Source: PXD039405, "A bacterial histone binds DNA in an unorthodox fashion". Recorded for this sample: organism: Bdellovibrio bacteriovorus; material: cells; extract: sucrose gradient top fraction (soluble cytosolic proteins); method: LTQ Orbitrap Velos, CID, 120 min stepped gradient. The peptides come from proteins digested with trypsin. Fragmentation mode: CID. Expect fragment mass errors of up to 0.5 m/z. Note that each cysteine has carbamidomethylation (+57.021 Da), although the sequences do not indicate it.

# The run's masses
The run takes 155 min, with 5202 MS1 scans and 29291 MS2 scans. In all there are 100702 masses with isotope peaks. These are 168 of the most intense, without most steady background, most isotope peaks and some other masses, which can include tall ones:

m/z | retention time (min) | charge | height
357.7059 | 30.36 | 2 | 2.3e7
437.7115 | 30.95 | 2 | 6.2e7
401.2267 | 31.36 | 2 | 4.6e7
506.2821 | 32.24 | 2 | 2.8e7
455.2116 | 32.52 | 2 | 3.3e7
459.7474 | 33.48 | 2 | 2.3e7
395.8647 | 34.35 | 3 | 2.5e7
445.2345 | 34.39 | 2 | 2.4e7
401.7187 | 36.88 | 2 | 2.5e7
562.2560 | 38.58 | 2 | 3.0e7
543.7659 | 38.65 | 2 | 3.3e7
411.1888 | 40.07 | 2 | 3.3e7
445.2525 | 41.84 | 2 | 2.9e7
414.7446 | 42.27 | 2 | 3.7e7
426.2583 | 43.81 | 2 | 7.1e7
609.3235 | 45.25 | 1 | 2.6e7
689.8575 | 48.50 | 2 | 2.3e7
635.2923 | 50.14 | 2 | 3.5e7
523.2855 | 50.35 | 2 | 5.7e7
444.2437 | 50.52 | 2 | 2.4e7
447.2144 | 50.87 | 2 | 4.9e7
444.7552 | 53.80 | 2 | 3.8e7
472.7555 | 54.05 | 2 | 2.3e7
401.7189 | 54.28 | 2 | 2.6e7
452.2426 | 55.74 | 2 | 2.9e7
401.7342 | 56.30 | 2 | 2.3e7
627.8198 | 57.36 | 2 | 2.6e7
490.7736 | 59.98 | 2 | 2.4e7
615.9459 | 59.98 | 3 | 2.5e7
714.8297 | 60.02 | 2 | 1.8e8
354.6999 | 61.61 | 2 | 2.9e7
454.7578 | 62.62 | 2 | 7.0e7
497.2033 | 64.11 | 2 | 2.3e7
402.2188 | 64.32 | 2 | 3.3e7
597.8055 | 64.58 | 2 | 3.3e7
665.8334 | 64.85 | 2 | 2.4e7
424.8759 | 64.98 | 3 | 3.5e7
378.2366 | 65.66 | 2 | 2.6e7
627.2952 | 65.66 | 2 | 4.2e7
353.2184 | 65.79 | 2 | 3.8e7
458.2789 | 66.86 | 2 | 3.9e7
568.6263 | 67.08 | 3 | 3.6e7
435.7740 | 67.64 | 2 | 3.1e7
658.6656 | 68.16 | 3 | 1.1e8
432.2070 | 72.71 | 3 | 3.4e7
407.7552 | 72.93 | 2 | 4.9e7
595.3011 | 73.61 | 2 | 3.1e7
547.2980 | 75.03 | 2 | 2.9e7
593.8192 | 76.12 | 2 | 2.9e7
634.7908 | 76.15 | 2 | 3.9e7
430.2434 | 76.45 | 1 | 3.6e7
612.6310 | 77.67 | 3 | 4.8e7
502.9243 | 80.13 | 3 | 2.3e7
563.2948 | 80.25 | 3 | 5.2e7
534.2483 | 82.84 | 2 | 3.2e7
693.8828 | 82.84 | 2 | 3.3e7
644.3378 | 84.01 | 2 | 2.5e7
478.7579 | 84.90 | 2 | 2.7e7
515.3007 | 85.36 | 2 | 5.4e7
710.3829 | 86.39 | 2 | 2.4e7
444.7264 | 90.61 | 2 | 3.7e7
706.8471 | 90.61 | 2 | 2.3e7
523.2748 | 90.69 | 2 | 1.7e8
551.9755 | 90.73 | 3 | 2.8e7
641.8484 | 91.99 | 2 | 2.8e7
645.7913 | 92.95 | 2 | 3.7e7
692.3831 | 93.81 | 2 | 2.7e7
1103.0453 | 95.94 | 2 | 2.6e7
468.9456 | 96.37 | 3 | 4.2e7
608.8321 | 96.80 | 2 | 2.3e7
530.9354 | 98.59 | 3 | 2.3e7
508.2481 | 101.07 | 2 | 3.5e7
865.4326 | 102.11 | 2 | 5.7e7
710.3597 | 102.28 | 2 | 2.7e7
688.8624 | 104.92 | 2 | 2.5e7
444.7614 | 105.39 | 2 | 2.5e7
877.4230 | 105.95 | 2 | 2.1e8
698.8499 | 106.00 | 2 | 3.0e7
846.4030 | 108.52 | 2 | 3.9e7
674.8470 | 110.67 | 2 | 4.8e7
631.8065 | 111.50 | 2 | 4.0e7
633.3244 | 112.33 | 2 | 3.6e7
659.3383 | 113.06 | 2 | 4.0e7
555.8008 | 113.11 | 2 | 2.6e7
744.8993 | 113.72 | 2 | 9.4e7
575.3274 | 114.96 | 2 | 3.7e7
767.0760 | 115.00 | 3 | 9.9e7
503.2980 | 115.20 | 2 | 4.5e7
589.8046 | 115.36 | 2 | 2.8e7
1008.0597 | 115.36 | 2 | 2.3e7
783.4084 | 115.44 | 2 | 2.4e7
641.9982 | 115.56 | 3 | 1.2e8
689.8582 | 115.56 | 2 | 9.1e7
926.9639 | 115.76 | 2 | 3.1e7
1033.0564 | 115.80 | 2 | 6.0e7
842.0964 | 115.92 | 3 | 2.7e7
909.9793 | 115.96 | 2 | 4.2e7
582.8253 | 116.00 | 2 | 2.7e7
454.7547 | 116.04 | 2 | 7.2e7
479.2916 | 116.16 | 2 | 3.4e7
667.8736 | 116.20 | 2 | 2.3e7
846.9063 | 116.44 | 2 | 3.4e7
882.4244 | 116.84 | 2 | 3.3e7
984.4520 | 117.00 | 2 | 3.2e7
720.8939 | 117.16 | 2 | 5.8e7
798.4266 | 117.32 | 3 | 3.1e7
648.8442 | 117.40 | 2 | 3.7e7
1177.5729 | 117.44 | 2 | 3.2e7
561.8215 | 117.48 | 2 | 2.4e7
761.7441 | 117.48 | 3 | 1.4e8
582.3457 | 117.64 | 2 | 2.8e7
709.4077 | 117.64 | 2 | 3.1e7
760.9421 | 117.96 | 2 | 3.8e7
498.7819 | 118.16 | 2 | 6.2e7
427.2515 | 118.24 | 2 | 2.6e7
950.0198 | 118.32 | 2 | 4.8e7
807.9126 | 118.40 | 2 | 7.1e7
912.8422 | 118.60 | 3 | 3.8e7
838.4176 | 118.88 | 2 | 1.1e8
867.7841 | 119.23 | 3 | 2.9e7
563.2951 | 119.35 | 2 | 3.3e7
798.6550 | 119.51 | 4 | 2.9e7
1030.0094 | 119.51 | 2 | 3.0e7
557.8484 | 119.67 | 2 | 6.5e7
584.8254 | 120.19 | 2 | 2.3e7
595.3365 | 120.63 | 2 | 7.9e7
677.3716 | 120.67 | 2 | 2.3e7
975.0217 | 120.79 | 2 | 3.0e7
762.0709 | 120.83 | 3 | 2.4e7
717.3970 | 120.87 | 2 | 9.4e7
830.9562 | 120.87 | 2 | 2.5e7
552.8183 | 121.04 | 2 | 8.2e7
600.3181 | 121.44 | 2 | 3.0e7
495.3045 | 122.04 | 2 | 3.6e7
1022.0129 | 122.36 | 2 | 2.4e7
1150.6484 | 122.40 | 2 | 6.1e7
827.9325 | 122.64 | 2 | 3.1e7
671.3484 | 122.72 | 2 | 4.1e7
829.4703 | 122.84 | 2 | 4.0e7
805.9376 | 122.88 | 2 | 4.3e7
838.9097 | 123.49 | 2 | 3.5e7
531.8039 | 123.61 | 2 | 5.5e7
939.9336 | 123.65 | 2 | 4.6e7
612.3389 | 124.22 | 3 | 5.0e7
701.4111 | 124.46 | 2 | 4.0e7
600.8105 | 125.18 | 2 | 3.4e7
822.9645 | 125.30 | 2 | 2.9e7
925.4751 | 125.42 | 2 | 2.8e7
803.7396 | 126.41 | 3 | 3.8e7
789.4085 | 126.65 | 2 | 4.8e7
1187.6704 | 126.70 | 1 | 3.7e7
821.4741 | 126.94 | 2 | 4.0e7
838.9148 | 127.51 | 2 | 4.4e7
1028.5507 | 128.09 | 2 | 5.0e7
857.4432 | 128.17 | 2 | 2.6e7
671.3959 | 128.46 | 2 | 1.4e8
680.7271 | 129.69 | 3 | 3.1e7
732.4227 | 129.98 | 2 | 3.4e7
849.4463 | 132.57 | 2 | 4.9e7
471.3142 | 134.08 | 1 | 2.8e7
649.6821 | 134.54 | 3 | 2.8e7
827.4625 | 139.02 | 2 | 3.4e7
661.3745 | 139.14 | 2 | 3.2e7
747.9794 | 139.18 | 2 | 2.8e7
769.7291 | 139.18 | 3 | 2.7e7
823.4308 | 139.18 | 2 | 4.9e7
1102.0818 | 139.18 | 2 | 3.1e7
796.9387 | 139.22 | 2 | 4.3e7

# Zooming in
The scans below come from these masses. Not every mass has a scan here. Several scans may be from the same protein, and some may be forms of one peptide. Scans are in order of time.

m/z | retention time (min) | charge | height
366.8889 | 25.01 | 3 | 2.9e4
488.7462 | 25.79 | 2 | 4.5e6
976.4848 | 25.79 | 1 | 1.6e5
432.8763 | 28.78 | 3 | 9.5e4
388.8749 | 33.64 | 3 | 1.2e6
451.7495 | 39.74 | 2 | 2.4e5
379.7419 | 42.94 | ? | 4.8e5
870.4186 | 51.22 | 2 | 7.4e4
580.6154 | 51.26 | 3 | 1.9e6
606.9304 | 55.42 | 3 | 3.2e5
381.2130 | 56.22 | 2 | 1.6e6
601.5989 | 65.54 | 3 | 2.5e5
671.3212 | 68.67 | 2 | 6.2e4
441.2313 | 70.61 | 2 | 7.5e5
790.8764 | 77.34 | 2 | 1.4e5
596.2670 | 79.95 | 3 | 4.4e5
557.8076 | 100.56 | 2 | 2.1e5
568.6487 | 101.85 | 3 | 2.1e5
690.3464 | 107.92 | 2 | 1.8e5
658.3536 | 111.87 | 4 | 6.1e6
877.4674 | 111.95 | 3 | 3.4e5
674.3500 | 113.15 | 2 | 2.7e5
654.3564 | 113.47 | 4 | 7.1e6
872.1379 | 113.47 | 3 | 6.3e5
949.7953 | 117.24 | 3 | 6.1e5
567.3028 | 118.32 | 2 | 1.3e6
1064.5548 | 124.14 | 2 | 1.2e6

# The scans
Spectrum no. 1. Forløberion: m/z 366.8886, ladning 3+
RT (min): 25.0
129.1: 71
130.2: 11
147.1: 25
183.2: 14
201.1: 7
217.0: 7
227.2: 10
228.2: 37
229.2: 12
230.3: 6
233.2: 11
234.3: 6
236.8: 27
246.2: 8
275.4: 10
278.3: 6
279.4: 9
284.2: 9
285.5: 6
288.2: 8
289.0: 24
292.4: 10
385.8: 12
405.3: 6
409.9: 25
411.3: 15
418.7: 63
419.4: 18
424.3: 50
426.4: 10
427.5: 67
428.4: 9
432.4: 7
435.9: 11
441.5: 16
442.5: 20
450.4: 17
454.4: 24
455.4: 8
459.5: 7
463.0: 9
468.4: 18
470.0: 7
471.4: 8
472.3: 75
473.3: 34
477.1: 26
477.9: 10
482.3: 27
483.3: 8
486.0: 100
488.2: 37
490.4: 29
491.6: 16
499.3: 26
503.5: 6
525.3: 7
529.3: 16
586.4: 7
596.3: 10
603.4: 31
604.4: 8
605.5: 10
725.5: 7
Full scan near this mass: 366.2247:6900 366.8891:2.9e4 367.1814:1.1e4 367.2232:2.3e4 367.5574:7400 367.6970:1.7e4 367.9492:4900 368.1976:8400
Ions assigned:
147.1 → y(1)
246.2 → y(2)
472.3 → y(4)
385.8 → y(7)++
450.4 → y(8)++
486.0 → y(9)++
499.3 → b(5)
427.5 → b(8)++
129.1 → y(1)-H2O
228.2 → y(2)-H2O
183.2 → b(2)-NH3
411.3 → b(4)-NH3
Ranking: {"KAEVAKPEVK": 0.95}

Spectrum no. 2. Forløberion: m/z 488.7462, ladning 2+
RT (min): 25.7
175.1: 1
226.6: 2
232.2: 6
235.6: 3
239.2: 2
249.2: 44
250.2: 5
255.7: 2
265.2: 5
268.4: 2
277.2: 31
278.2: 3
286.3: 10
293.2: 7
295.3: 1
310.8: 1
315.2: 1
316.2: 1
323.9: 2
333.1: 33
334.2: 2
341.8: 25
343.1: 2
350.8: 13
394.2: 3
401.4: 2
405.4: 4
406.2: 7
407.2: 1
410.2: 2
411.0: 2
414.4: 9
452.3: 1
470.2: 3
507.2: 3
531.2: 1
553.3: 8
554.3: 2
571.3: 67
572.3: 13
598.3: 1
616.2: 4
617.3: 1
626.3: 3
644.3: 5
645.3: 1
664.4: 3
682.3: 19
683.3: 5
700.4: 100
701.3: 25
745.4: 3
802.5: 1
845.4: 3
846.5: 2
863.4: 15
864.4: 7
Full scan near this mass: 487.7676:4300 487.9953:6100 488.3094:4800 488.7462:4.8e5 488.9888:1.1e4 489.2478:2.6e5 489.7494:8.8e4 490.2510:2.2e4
Ions assigned:
175.1 → y(1)
232.2 → y(2)
333.1 → y(3)
470.2 → y(4)
571.3 → y(5)
286.3 → y(5)++
700.4 → y(6)
350.8 → y(6)++
863.4 → y(7)
277.2 → b(2)
406.2 → b(3)
507.2 → b(4)
644.3 → b(5)
745.4 → b(6)
553.3 → y(5)-H2O
682.3 → y(6)-H2O
341.8 → y(6)-H2O++
845.4 → y(7)-H2O
626.3 → b(5)-H2O
249.2 → a(2)
407.2 → b(3) isotope
572.3 → y(5) isotope
645.3 → b(5) isotope
701.3 → y(6) isotope
864.4 → y(7) isotope
Ranking: {"IYETHTGR": 0.99}

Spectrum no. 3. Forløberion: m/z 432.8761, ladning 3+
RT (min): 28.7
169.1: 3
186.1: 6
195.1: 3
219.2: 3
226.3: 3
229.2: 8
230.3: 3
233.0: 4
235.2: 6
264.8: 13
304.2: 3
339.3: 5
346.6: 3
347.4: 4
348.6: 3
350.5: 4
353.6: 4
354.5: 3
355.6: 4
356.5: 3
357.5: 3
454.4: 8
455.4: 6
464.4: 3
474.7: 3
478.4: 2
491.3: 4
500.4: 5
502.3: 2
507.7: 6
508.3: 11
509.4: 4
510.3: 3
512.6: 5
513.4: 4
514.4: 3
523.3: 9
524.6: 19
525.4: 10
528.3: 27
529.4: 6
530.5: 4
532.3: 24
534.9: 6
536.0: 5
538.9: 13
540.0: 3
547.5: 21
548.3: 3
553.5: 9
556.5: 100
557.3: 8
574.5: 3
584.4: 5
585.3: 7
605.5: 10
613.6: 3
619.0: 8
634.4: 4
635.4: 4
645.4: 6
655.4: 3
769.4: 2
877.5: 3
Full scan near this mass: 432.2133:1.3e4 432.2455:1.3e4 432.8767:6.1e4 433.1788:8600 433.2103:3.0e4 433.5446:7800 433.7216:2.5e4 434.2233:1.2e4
Ions assigned:
528.3 → y(4)
264.8 → y(4)++
877.5 → y(7)
556.5 → y(9)++
186.1 → b(2)
769.4 → b(7)
547.5 → y(9)-H2O++
529.4 → y(4) isotope
Ranking: {"ANPHSYVPHM(ox)K": 0.70, "something unlisted": 0.30}

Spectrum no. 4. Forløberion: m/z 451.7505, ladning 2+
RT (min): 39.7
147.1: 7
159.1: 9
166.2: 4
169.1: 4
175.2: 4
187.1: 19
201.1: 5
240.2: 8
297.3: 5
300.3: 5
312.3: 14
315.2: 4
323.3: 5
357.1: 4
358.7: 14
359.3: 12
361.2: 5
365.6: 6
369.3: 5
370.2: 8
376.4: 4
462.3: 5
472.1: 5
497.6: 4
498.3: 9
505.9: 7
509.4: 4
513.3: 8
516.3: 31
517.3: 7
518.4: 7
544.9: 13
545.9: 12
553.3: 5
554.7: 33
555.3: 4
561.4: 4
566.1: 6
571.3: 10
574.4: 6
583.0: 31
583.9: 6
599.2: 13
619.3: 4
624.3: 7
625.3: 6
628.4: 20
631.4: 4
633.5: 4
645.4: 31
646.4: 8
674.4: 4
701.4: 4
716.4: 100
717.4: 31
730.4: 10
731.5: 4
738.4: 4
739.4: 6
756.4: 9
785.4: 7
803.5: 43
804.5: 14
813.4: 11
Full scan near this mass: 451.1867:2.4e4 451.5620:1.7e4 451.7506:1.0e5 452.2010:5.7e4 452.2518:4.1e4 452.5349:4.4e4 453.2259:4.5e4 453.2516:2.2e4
Ions assigned:
147.1 → y(1)
516.3 → y(5)
645.4 → y(6)
716.4 → y(7)
358.7 → y(7)++
803.5 → y(8)
187.1 → b(2)
571.3 → b(6)
628.4 → b(7)
756.4 → b(8)
315.2 → y(3)-NH3
498.3 → y(5)-H2O
785.4 → y(8)-H2O
169.1 → b(2)-H2O
240.2 → b(3)-H2O
369.3 → b(4)-H2O
553.3 → b(6)-H2O
738.4 → b(8)-H2O
739.4 → b(8)-NH3
159.1 → a(2)
517.3 → y(5) isotope
646.4 → y(6) isotope
717.4 → y(7) isotope
804.5 → y(8) isotope
Ranking: {"VSAEALGQK": 0.99}

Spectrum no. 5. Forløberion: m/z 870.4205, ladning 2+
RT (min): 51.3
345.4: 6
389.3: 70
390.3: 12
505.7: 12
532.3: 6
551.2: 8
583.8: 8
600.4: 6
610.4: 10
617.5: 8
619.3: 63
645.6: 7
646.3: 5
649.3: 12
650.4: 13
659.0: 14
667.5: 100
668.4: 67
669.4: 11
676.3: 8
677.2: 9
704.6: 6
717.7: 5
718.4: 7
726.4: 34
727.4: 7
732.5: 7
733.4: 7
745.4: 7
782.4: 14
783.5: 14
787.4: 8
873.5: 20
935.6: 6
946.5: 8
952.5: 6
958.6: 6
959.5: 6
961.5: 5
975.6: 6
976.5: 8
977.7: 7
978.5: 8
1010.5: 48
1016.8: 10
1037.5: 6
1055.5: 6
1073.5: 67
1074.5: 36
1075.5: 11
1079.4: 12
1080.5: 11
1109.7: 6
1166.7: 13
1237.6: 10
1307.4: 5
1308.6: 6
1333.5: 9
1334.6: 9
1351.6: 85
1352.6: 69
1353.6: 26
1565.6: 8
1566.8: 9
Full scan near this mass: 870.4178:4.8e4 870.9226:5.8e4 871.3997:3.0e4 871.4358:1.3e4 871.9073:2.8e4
Ions assigned:
389.3 → y(3)
667.5 → y(5)
782.4 → y(6)
617.5 → y(10)++
732.5 → y(12)++
745.4 → b(6)
958.6 → b(8)
1073.5 → b(9)
1351.6 → b(11)
676.3 → b(11)++
1565.6 → b(13)
649.3 → y(5)-H2O
650.4 → y(5)-NH3
978.5 → y(8)-NH3
659.0 → y(11)-H2O++
1055.5 → b(9)-H2O
1333.5 → b(11)-H2O
390.3 → y(3) isotope
1074.5 → b(9) isotope
1352.6 → b(11) isotope
1566.8 → b(13) isotope
Ranking: {"IYETHTGRDYDTLR": 0.99}

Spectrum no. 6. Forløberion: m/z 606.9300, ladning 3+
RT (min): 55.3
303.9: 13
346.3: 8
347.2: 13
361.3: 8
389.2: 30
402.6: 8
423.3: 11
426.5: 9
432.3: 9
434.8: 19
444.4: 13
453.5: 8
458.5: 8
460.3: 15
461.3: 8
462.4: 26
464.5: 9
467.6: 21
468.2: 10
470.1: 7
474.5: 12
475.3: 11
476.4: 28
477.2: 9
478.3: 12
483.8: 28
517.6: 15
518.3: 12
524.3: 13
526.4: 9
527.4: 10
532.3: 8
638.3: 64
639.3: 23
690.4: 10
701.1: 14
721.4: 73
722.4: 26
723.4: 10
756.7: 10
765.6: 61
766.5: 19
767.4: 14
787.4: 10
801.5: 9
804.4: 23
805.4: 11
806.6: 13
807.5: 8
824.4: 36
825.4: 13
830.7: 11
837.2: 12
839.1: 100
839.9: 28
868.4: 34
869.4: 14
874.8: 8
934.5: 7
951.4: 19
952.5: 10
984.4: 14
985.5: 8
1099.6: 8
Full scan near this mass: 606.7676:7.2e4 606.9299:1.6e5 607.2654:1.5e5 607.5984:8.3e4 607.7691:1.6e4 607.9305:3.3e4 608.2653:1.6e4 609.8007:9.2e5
Ions assigned:
346.3 → y(3)
303.9 → y(5)++
721.4 → y(6)
361.3 → y(6)++
868.4 → y(7)
434.8 → y(7)++
701.1 → y(11)++
765.6 → y(12)++
839.1 → y(13)++
874.8 → y(14)++
690.4 → b(6)
804.4 → b(7)
402.6 → b(7)++
951.4 → b(8)
476.4 → b(8)++
801.5 → b(13)++
837.2 → b(14)++
934.5 → b(8)-NH3
722.4 → y(6) isotope
805.4 → b(7) isotope
869.4 → y(7) isotope
952.5 → b(8) isotope
Ranking: {"AAM(ox)ERDNFM(ox)DPYQAK": 0.99}

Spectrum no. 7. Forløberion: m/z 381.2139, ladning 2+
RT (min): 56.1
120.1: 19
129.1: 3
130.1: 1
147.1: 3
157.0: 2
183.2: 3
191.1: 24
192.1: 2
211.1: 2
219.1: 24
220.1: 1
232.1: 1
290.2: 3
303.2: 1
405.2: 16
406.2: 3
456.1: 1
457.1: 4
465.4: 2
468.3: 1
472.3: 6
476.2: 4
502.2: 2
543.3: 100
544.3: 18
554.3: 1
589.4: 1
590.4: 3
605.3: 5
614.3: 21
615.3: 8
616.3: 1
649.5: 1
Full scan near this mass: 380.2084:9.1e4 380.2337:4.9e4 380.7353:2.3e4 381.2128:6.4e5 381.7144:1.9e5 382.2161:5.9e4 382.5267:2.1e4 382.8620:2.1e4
Ions assigned:
147.1 → y(1)
472.3 → y(4)
543.3 → y(5)
614.3 → y(6)
219.1 → b(2)
290.2 → b(3)
405.2 → b(4)
502.2 → b(5)
615.3 → b(6)
129.1 → y(1)-H2O
191.1 → a(2)
406.2 → b(4) isotope
544.3 → y(5) isotope
616.3 → b(6) isotope
Ranking: {"FAADPIK": 0.99}

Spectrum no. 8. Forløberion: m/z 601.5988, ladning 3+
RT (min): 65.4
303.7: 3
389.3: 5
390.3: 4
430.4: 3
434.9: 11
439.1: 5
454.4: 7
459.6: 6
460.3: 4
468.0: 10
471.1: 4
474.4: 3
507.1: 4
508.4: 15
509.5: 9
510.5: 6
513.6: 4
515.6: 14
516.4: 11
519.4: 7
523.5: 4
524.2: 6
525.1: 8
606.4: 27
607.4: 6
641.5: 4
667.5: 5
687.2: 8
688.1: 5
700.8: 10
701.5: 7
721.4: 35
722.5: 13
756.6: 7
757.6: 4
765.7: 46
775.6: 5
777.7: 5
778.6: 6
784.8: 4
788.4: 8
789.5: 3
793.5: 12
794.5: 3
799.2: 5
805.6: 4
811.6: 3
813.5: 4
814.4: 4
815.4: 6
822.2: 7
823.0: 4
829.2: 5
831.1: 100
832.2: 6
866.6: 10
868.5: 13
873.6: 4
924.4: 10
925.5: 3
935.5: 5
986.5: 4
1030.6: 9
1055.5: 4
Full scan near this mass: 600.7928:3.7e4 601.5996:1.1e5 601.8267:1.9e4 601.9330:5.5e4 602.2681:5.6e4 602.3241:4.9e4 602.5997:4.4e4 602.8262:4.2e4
Relative to scan 6, the neutral mass is about 15.99 Da lighter. The peaks in common include that scan's y(6), y(7), y(7)++, y(11)++ and y(12)++. Shifted by that mass, divided by the ion's charge: that scan's b(7) to 788.4, b(8) to 935.5, b(13)++ to 793.5, y(13)++ to 831.1, y(14)++ to 866.6.
Ions assigned:
606.4 → y(5)
721.4 → y(6)
868.5 → y(7)
434.9 → y(7)++
508.4 → y(8)++
700.8 → y(11)++
765.7 → y(12)++
831.1 → y(13)++
866.6 → y(14)++
788.4 → b(7)
935.5 → b(8)
793.5 → b(13)++
468.0 → b(8)++ or y(11)+++
607.4 → y(5) isotope
722.5 → y(6) isotope
789.5 → b(7) isotope
Ranking: {"AAMERDNFM(ox)DPYQAK": 0.99}

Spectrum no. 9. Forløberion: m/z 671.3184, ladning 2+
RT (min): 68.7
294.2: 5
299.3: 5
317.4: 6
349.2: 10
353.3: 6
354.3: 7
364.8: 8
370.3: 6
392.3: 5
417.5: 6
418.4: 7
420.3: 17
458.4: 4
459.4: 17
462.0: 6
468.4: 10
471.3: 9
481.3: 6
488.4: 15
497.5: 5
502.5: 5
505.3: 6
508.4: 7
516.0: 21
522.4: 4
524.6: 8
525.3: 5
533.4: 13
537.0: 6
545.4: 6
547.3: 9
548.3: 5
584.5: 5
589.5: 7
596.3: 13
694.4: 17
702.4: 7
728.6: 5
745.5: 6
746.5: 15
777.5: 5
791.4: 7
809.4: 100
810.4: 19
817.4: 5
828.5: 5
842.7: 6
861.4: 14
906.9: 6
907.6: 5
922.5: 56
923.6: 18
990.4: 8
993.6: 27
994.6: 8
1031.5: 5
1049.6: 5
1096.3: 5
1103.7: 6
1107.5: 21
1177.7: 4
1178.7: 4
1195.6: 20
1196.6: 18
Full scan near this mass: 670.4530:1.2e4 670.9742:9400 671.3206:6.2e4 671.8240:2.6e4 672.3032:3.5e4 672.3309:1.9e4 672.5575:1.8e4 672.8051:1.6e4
Ions assigned:
317.4 → y(3)
418.4 → y(4)
547.3 → y(5)
694.4 → y(6)
809.4 → y(7)
922.5 → y(8)
993.6 → y(9)
1107.5 → y(10)
349.2 → b(3)
420.3 → b(4)
533.4 → b(5)
1195.6 → b(11)
299.3 → y(3)-H2O
791.4 → y(7)-H2O
488.4 → y(9)-H2O++
777.5 → b(7)-H2O
392.3 → a(4)
505.3 → a(5)
810.4 → y(7) isotope
923.6 → y(8) isotope
994.6 → y(9) isotope
1196.6 → b(11) isotope
Ranking: {"AYNALDM(ox)ETAVK": 0.99}

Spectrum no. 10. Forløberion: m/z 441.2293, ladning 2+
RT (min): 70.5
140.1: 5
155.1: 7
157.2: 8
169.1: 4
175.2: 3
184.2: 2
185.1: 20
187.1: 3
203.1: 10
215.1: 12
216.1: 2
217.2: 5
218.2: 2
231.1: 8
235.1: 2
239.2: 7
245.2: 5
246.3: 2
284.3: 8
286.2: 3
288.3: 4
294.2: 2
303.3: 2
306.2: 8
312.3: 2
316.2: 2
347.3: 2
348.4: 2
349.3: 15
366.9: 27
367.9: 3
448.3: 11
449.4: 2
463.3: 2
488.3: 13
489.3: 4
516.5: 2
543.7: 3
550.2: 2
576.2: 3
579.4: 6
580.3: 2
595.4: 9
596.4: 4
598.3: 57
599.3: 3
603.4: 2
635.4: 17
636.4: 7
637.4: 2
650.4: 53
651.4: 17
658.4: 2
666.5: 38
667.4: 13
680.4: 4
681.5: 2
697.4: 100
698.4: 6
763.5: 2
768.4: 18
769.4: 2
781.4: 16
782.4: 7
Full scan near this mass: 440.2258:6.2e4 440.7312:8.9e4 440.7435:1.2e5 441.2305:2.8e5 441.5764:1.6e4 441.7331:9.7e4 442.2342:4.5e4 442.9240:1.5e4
Ions assigned:
175.2 → y(1)
306.2 → y(2)
598.3 → y(4)
697.4 → y(5)
349.3 → y(5)++
768.4 → y(6)
185.1 → b(2)
284.3 → b(3)
288.3 → y(2)-H2O
680.4 → y(5)-NH3
157.2 → a(2) or y(1)-H2O
599.3 → y(4) isotope
681.5 → y(5)-NH3 isotope
698.4 → y(5) isotope
769.4 → y(6) isotope
Ranking: {"IAVYEMR": 0.98}

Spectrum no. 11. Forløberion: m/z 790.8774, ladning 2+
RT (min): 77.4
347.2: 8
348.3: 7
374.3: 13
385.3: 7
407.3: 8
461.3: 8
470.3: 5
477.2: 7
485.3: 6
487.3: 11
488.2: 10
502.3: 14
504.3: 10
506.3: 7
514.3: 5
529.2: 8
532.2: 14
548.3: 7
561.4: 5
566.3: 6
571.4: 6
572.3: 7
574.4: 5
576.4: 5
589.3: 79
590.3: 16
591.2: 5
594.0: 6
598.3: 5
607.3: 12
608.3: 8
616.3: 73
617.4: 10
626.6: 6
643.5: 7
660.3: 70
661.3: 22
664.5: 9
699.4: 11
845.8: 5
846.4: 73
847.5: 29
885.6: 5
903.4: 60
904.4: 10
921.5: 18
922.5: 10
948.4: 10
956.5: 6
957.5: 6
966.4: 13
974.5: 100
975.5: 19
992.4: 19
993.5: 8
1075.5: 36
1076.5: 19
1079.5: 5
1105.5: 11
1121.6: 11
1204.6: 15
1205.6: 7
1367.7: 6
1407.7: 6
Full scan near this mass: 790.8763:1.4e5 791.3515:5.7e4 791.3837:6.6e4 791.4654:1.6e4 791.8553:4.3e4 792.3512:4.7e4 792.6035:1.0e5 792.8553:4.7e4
Ions assigned:
374.3 → y(3)
502.3 → y(4)
589.3 → y(5)
660.3 → y(6)
846.4 → y(7)
974.5 → y(8)
1075.5 → y(9)
1204.6 → y(10)
506.3 → b(5)
607.3 → b(6)
921.5 → b(8)
992.4 → b(9)
1079.5 → b(10)
485.3 → y(4)-NH3
572.3 → y(5)-NH3
956.5 → y(8)-H2O
529.2 → y(9)-H2O++
903.4 → b(8)-H2O
590.3 → y(5) isotope
661.3 → y(6) isotope
847.5 → y(7) isotope
922.5 → b(8) isotope
993.5 → b(9) isotope
1076.5 → y(9) isotope
1205.6 → y(10) isotope
Ranking: {"FASAETQWASQQAR": 0.99}

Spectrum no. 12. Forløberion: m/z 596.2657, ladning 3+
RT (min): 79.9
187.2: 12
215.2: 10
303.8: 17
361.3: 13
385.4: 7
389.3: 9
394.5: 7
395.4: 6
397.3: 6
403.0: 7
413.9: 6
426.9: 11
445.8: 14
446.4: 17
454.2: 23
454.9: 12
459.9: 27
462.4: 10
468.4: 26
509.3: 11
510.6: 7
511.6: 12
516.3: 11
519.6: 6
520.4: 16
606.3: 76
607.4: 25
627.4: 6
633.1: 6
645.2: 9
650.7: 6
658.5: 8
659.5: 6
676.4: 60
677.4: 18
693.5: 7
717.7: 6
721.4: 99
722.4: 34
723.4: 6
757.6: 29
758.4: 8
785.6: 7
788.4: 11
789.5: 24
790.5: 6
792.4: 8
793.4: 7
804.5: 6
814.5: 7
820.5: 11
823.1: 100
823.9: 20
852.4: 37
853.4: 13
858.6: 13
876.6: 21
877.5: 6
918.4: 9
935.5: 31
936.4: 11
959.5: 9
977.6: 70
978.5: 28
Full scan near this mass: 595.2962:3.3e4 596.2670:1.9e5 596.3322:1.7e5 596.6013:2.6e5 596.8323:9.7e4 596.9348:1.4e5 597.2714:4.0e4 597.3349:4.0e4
Against scan 8, this peptide measures about 16.00 Da lighter. Recurring here: that scan's b(7), b(8), y(5) and y(6). Shifted by that mass, divided by the ion's charge: that scan's b(13)++ to 785.6, y(7) to 852.4, y(7)++ to 426.9, y(12)++ to 757.6, y(13)++ to 823.1.
Ions assigned:
509.3 → y(4)
606.3 → y(5)
303.8 → y(5)++
721.4 → y(6)
361.3 → y(6)++
852.4 → y(7)
426.9 → y(7)++
462.4 → y(11)+++
757.6 → y(12)++
823.1 → y(13)++
858.6 → y(14)++
788.4 → b(7)
935.5 → b(8)
468.4 → b(8)++
785.6 → b(13)++
607.4 → y(5) isotope
722.4 → y(6) isotope
853.4 → y(7) isotope
936.4 → b(8) isotope
Ranking: {"AAMERDNFMDPYQAK": 0.99}

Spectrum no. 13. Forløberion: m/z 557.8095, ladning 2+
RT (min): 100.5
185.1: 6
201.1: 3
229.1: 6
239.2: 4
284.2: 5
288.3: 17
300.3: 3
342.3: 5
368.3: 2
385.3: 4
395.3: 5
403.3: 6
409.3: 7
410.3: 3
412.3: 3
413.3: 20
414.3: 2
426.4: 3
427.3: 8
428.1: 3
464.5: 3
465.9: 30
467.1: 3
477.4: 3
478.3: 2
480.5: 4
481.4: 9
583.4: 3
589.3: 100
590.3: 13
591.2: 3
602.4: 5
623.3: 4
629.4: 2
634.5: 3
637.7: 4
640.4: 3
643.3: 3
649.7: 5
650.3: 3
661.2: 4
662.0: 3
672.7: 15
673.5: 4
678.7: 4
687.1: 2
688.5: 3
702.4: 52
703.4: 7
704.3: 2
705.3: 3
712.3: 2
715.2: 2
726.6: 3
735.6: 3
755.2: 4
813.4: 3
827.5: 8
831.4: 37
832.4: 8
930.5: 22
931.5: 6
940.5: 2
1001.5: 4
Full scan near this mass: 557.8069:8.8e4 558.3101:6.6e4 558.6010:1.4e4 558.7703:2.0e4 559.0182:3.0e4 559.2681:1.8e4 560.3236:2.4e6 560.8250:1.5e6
Ions assigned:
288.3 → y(2)
403.3 → y(3)
589.3 → y(5)
702.4 → y(6)
831.4 → y(7)
930.5 → y(8)
465.9 → y(8)++
1001.5 → y(9)
185.1 → b(2)
284.2 → b(3)
413.3 → b(4)
583.4 → b(6)
827.5 → b(8)
940.5 → b(9)
813.4 → y(7)-H2O
395.3 → b(4)-H2O
414.3 → b(4) isotope
590.3 → y(5) isotope
703.4 → y(6) isotope
832.4 → y(7) isotope
931.5 → y(8) isotope
Ranking: {"LAVELGEDLR": 0.99}

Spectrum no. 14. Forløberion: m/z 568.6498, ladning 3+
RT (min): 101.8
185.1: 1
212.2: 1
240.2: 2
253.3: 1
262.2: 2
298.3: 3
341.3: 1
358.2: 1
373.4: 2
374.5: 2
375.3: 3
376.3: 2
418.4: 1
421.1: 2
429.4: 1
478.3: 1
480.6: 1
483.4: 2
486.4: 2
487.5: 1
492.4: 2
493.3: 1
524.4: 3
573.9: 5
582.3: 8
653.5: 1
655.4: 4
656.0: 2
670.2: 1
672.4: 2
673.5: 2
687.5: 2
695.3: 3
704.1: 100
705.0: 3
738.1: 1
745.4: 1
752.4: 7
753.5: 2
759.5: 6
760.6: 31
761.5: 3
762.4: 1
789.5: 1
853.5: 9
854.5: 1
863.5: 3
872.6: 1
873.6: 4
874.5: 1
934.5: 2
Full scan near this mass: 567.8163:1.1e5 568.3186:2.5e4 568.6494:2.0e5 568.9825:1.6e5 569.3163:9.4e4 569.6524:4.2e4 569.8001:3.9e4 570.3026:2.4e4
Ions assigned:
934.5 → y(8)
524.4 → y(9)++
573.9 → y(10)++
655.4 → y(11)++
704.1 → y(12)++
760.6 → y(13)++
298.3 → b(3)
Ranking: {"ALIPYVIEQTSKGER": 0.99}

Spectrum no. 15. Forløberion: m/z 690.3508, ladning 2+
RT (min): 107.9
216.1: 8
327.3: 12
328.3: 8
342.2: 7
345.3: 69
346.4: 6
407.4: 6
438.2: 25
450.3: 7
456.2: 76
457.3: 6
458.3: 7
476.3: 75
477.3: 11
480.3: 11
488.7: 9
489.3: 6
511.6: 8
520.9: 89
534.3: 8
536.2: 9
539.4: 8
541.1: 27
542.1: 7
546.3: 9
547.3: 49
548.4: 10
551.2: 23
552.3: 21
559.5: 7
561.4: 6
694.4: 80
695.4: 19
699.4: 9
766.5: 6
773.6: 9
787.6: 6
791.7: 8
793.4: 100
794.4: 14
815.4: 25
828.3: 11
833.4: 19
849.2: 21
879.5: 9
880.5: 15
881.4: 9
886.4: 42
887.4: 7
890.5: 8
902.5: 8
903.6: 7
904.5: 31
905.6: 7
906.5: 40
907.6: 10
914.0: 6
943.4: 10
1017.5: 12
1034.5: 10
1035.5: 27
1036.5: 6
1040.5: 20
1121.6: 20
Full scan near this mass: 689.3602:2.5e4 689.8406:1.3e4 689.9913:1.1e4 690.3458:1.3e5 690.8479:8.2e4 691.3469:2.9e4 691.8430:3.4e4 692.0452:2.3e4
Ions assigned:
345.3 → y(3)
476.3 → y(4)
547.3 → y(5)
694.4 → y(6)
793.4 → y(7)
906.5 → y(8)
1034.5 → y(9)
1121.6 → y(10)
561.4 → y(10)++
833.4 → b(7)
904.5 → b(8)
1035.5 → b(9)
327.3 → y(3)-H2O
458.3 → y(4)-H2O
456.2 → b(4)-H2O
815.4 → b(7)-H2O
886.4 → b(8)-H2O
1017.5 → b(9)-H2O or y(9)-NH3
477.3 → y(4) isotope
548.4 → y(5) isotope
695.4 → y(6) isotope
794.4 → y(7) isotope
905.6 → b(8) isotope
907.6 → y(8) isotope
1036.5 → b(9) isotope
Ranking: {"EESQLVFAMPTK": 0.90}

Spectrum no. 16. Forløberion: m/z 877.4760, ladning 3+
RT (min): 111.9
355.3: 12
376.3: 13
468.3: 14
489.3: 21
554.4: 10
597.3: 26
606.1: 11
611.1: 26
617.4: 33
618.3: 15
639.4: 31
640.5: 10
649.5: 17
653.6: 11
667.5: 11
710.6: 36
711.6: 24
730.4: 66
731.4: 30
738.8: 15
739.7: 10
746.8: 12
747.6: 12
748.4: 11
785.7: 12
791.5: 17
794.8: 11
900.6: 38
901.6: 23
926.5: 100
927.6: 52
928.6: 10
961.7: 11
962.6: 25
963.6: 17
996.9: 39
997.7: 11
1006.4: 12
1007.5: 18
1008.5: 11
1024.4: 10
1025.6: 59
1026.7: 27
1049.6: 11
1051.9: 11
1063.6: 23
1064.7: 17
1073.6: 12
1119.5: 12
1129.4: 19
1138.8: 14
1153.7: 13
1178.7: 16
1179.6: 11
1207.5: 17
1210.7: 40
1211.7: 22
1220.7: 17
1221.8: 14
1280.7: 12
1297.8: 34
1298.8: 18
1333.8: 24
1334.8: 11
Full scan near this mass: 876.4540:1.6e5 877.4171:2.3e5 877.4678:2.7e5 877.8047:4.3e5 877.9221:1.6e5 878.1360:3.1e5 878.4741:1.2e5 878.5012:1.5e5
Ions assigned:
355.3 → y(3)
468.3 → y(4)
597.3 → y(5)
926.5 → y(8)
1025.6 → y(9)
1153.7 → y(10)
1210.7 → y(11)
606.1 → y(11)++
1297.8 → y(12)
649.5 → y(12)++
791.5 → y(16)++
996.9 → y(20)++
1129.4 → y(22)++
639.4 → b(5)
962.6 → b(8)
1049.6 → b(9)
1220.7 → b(12)
611.1 → b(12)++
1333.8 → b(13)
667.5 → b(13)++
1138.8 → b(22)++
730.4 → b(15)-H2O++
710.6 → y(6) or b(14)++
640.5 → b(5) isotope
927.6 → y(8) isotope
963.6 → b(8) isotope
1026.7 → y(9) isotope
1211.7 → y(11) isotope
1221.8 → b(12) isotope
1298.8 → y(12) isotope
1334.8 → b(13) isotope
Ranking: {"IM(ox)IHQPLLSGGGLSGQVTDIEIHAK": 0.90}

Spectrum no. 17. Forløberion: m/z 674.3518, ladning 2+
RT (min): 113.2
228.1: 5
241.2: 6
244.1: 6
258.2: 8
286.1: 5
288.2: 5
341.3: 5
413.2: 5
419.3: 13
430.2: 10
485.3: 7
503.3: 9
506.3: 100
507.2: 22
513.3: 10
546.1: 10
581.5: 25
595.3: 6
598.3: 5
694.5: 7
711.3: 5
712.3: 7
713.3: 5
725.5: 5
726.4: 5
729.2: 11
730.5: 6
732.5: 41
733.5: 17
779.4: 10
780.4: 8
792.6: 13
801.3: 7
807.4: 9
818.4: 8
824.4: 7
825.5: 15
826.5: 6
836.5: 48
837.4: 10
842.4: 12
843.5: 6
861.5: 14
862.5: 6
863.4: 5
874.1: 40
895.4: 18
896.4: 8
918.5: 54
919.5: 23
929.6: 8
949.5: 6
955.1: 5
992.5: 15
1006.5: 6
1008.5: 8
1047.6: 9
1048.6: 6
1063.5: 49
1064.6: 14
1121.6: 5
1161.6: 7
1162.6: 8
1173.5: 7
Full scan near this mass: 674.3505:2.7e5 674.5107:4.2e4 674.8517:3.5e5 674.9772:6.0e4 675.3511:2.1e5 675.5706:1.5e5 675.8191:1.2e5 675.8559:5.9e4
Ions assigned:
288.2 → y(2)
419.3 → y(3)
506.3 → y(4)
732.5 → y(6)
861.5 → y(7)
918.5 → y(8)
1047.6 → y(9)
1161.6 → y(10)
581.5 → y(10)++
430.2 → b(4)
842.4 → b(8)
929.6 → b(9)
1173.5 → b(11)
413.2 → b(4)-NH3
598.3 → b(6)-H2O
711.3 → b(7)-H2O
712.3 → b(7)-NH3
824.4 → b(8)-H2O
507.2 → y(4) isotope
733.5 → y(6) isotope
862.5 → y(7) isotope
919.5 → y(8) isotope
1048.6 → y(9) isotope
Ranking: {"VSNEGELISMIR": 0.90, "VSNEGELIAM(ox)IR": 0.05}
Different peptides fit this precursor.

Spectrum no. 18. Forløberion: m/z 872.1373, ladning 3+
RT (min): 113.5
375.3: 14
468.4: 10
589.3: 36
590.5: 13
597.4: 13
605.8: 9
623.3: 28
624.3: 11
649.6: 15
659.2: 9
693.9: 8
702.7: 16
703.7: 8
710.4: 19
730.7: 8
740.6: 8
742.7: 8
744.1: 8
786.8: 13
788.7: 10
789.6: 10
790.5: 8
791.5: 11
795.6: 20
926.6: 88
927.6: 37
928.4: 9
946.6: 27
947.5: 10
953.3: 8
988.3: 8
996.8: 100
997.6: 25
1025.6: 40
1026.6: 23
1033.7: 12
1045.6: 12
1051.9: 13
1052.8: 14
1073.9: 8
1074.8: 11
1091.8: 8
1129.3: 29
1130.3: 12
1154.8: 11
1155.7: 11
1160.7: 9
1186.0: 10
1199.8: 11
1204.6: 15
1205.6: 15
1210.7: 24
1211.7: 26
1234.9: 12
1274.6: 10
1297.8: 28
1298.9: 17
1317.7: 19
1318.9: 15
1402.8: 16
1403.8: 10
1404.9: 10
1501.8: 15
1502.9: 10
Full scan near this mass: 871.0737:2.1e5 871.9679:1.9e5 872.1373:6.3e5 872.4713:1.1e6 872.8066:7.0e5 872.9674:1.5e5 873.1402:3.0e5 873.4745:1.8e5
Against scan 16, this peptide measures about 16.02 Da lighter. The peaks in common include that scan's y(8), y(9), y(11), y(12), y(12)++, y(16)++, y(20)++ and y(22)++. Shifted by that mass: that scan's b(5) to 623.3, b(8) to 946.6, b(9) to 1033.7, b(12) to 1204.6, b(13) to 1317.7.
Ions assigned:
468.4 → y(4)
597.4 → y(5)
710.4 → y(6)
926.6 → y(8)
1025.6 → y(9)
1210.7 → y(11)
1297.8 → y(12)
649.6 → y(12)++
791.5 → y(16)++
996.8 → y(20)++
1129.3 → y(22)++
1186.0 → y(23)++
623.3 → b(5)
946.6 → b(8)
1033.7 → b(9)
1204.6 → b(12)
1317.7 → b(13)
795.6 → b(16)++
953.3 → b(19)++
1073.9 → b(21)++
1234.9 → b(24)++
693.9 → b(14)-H2O++
624.3 → b(5) isotope
927.6 → y(8) isotope
947.5 → b(8) isotope
1026.6 → y(9) isotope
1205.6 → b(12) isotope
1298.9 → y(12) isotope
1318.9 → b(13) isotope
Ranking: {"IMIHQPLLSGGGLSGQVTDIEIHAK": 0.99}

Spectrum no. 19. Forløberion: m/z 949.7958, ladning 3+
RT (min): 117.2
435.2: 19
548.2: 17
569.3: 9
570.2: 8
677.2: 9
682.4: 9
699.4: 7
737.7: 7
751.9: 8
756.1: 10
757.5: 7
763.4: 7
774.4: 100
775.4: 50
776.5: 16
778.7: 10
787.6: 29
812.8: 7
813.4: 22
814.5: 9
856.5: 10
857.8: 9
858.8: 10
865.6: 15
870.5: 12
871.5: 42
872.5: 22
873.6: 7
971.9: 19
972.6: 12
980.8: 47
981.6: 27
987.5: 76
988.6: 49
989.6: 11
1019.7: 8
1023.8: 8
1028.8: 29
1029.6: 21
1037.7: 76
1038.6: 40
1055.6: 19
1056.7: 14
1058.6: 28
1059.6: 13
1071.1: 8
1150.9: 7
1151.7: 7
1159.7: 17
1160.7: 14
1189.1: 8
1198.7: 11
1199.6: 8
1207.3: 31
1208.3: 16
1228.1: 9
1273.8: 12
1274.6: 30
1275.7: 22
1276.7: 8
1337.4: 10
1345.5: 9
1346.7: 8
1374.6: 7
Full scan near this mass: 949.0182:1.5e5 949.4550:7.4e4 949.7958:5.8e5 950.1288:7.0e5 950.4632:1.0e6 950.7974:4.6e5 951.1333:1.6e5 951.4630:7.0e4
Ions assigned: nothing assigned
Ranking: no peptide assigned

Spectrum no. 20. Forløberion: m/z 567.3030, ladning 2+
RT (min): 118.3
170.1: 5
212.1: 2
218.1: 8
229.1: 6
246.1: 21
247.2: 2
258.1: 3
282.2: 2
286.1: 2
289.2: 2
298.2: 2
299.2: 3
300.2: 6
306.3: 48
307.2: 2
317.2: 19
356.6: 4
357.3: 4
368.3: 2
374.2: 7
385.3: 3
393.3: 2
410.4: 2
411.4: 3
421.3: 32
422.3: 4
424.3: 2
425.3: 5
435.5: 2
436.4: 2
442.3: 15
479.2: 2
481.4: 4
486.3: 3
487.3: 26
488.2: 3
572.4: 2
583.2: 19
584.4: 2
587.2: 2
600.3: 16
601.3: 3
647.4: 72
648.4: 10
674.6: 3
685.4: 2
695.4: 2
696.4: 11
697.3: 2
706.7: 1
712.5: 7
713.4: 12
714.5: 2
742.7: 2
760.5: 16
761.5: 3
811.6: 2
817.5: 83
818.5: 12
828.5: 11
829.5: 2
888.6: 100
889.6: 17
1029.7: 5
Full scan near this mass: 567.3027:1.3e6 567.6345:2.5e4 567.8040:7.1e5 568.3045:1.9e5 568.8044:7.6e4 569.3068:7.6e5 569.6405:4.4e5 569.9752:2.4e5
Ions assigned: nothing assigned
Ranking: unassigned

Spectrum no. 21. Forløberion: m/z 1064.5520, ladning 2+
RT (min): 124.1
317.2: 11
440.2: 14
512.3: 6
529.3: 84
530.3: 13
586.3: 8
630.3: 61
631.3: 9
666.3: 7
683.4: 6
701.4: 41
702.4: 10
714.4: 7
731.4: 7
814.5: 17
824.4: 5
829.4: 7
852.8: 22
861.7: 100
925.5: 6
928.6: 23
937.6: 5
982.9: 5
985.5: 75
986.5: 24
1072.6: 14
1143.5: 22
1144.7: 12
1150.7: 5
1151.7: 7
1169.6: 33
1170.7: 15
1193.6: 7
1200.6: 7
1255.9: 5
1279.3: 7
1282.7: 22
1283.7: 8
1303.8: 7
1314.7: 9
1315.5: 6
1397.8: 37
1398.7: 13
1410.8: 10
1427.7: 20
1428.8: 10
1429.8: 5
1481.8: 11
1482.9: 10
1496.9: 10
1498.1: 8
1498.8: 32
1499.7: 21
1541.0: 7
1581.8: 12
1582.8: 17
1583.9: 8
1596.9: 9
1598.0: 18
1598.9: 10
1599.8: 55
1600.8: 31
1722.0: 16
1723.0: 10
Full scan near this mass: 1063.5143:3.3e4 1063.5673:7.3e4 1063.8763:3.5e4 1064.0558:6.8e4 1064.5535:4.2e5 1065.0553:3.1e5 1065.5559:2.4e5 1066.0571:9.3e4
Ions assigned: nothing assigned
Ranking: none found

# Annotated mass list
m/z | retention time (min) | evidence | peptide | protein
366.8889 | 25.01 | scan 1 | KAEVAKPEVK | Putative disulphide-isomerase (Q6MNB8)
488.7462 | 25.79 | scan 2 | IYETHTGR | clpP
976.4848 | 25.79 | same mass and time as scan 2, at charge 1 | IYETHTGR | clpP
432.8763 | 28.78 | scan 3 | ANPHSYVPHM(ox)K (uncertain) | Putative disulphide-isomerase (Q6MNB8), if the peptide is right
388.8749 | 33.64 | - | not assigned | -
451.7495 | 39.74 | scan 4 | VSAEALGQK | Putative disulphide-isomerase (Q6MNB8)
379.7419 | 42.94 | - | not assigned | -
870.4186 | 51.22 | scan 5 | IYETHTGRDYDTLR | clpP
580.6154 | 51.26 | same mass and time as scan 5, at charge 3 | IYETHTGRDYDTLR | clpP
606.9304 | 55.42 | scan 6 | AAM(ox)ERDNFM(ox)DPYQAK | clpP
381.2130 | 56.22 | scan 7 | FAADPIK | nusB
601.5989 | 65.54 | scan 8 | AAMERDNFM(ox)DPYQAK | clpP
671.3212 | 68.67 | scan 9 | AYNALDM(ox)ETAVK | Putative disulphide-isomerase (Q6MNB8)
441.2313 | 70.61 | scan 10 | IAVYEMR | nusB
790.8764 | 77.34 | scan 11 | FASAETQWASQQAR | Putative disulphide-isomerase (Q6MNB8)
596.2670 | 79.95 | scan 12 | AAMERDNFMDPYQAK | clpP
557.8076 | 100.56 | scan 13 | LAVELGEDLR | Putative disulphide-isomerase (Q6MNB8)
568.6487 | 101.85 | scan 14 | ALIPYVIEQTSKGER | clpP
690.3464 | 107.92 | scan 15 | EESQLVFAMPTK | Putative disulphide-isomerase (Q6MNB8)
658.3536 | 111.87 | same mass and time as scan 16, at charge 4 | IM(ox)IHQPLLSGGGLSGQVTDIEIHAK | clpP
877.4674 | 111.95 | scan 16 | IM(ox)IHQPLLSGGGLSGQVTDIEIHAK | clpP
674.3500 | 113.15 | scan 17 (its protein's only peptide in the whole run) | VSNEGELISMIR | lpxH (rests on one peptide)
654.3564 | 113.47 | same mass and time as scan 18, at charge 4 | IMIHQPLLSGGGLSGQVTDIEIHAK | clpP
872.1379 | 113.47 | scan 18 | IMIHQPLLSGGGLSGQVTDIEIHAK | clpP
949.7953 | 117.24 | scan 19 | not assigned | -
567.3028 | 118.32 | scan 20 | not assigned | -
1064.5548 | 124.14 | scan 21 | not assigned | -

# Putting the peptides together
- Scans 1, 4, 9, 11, 13 and 15: 6 peptides of Putative disulphide-isomerase (Bd1341, Q6MNB8). These scans cover residues 65-76, 117-126, 275-286, 298-311, 405-413 and 496-505 of its 557 residues. Scan 3 may belong here too.
- Scans 2, 5, 6, 8, 12, 14, 16 and 18: 5 peptides of ATP-dependent Clp protease proteolytic subunit (clpP, Q6MH11). These scans cover residues 13-27, 131-155 and 167-195 of its 212 residues.
- Scans 7 and 10: 2 peptides of Transcription antitermination protein NusB (nusB, Q6MNX9). These scans cover residues 87-100 of its 135 residues.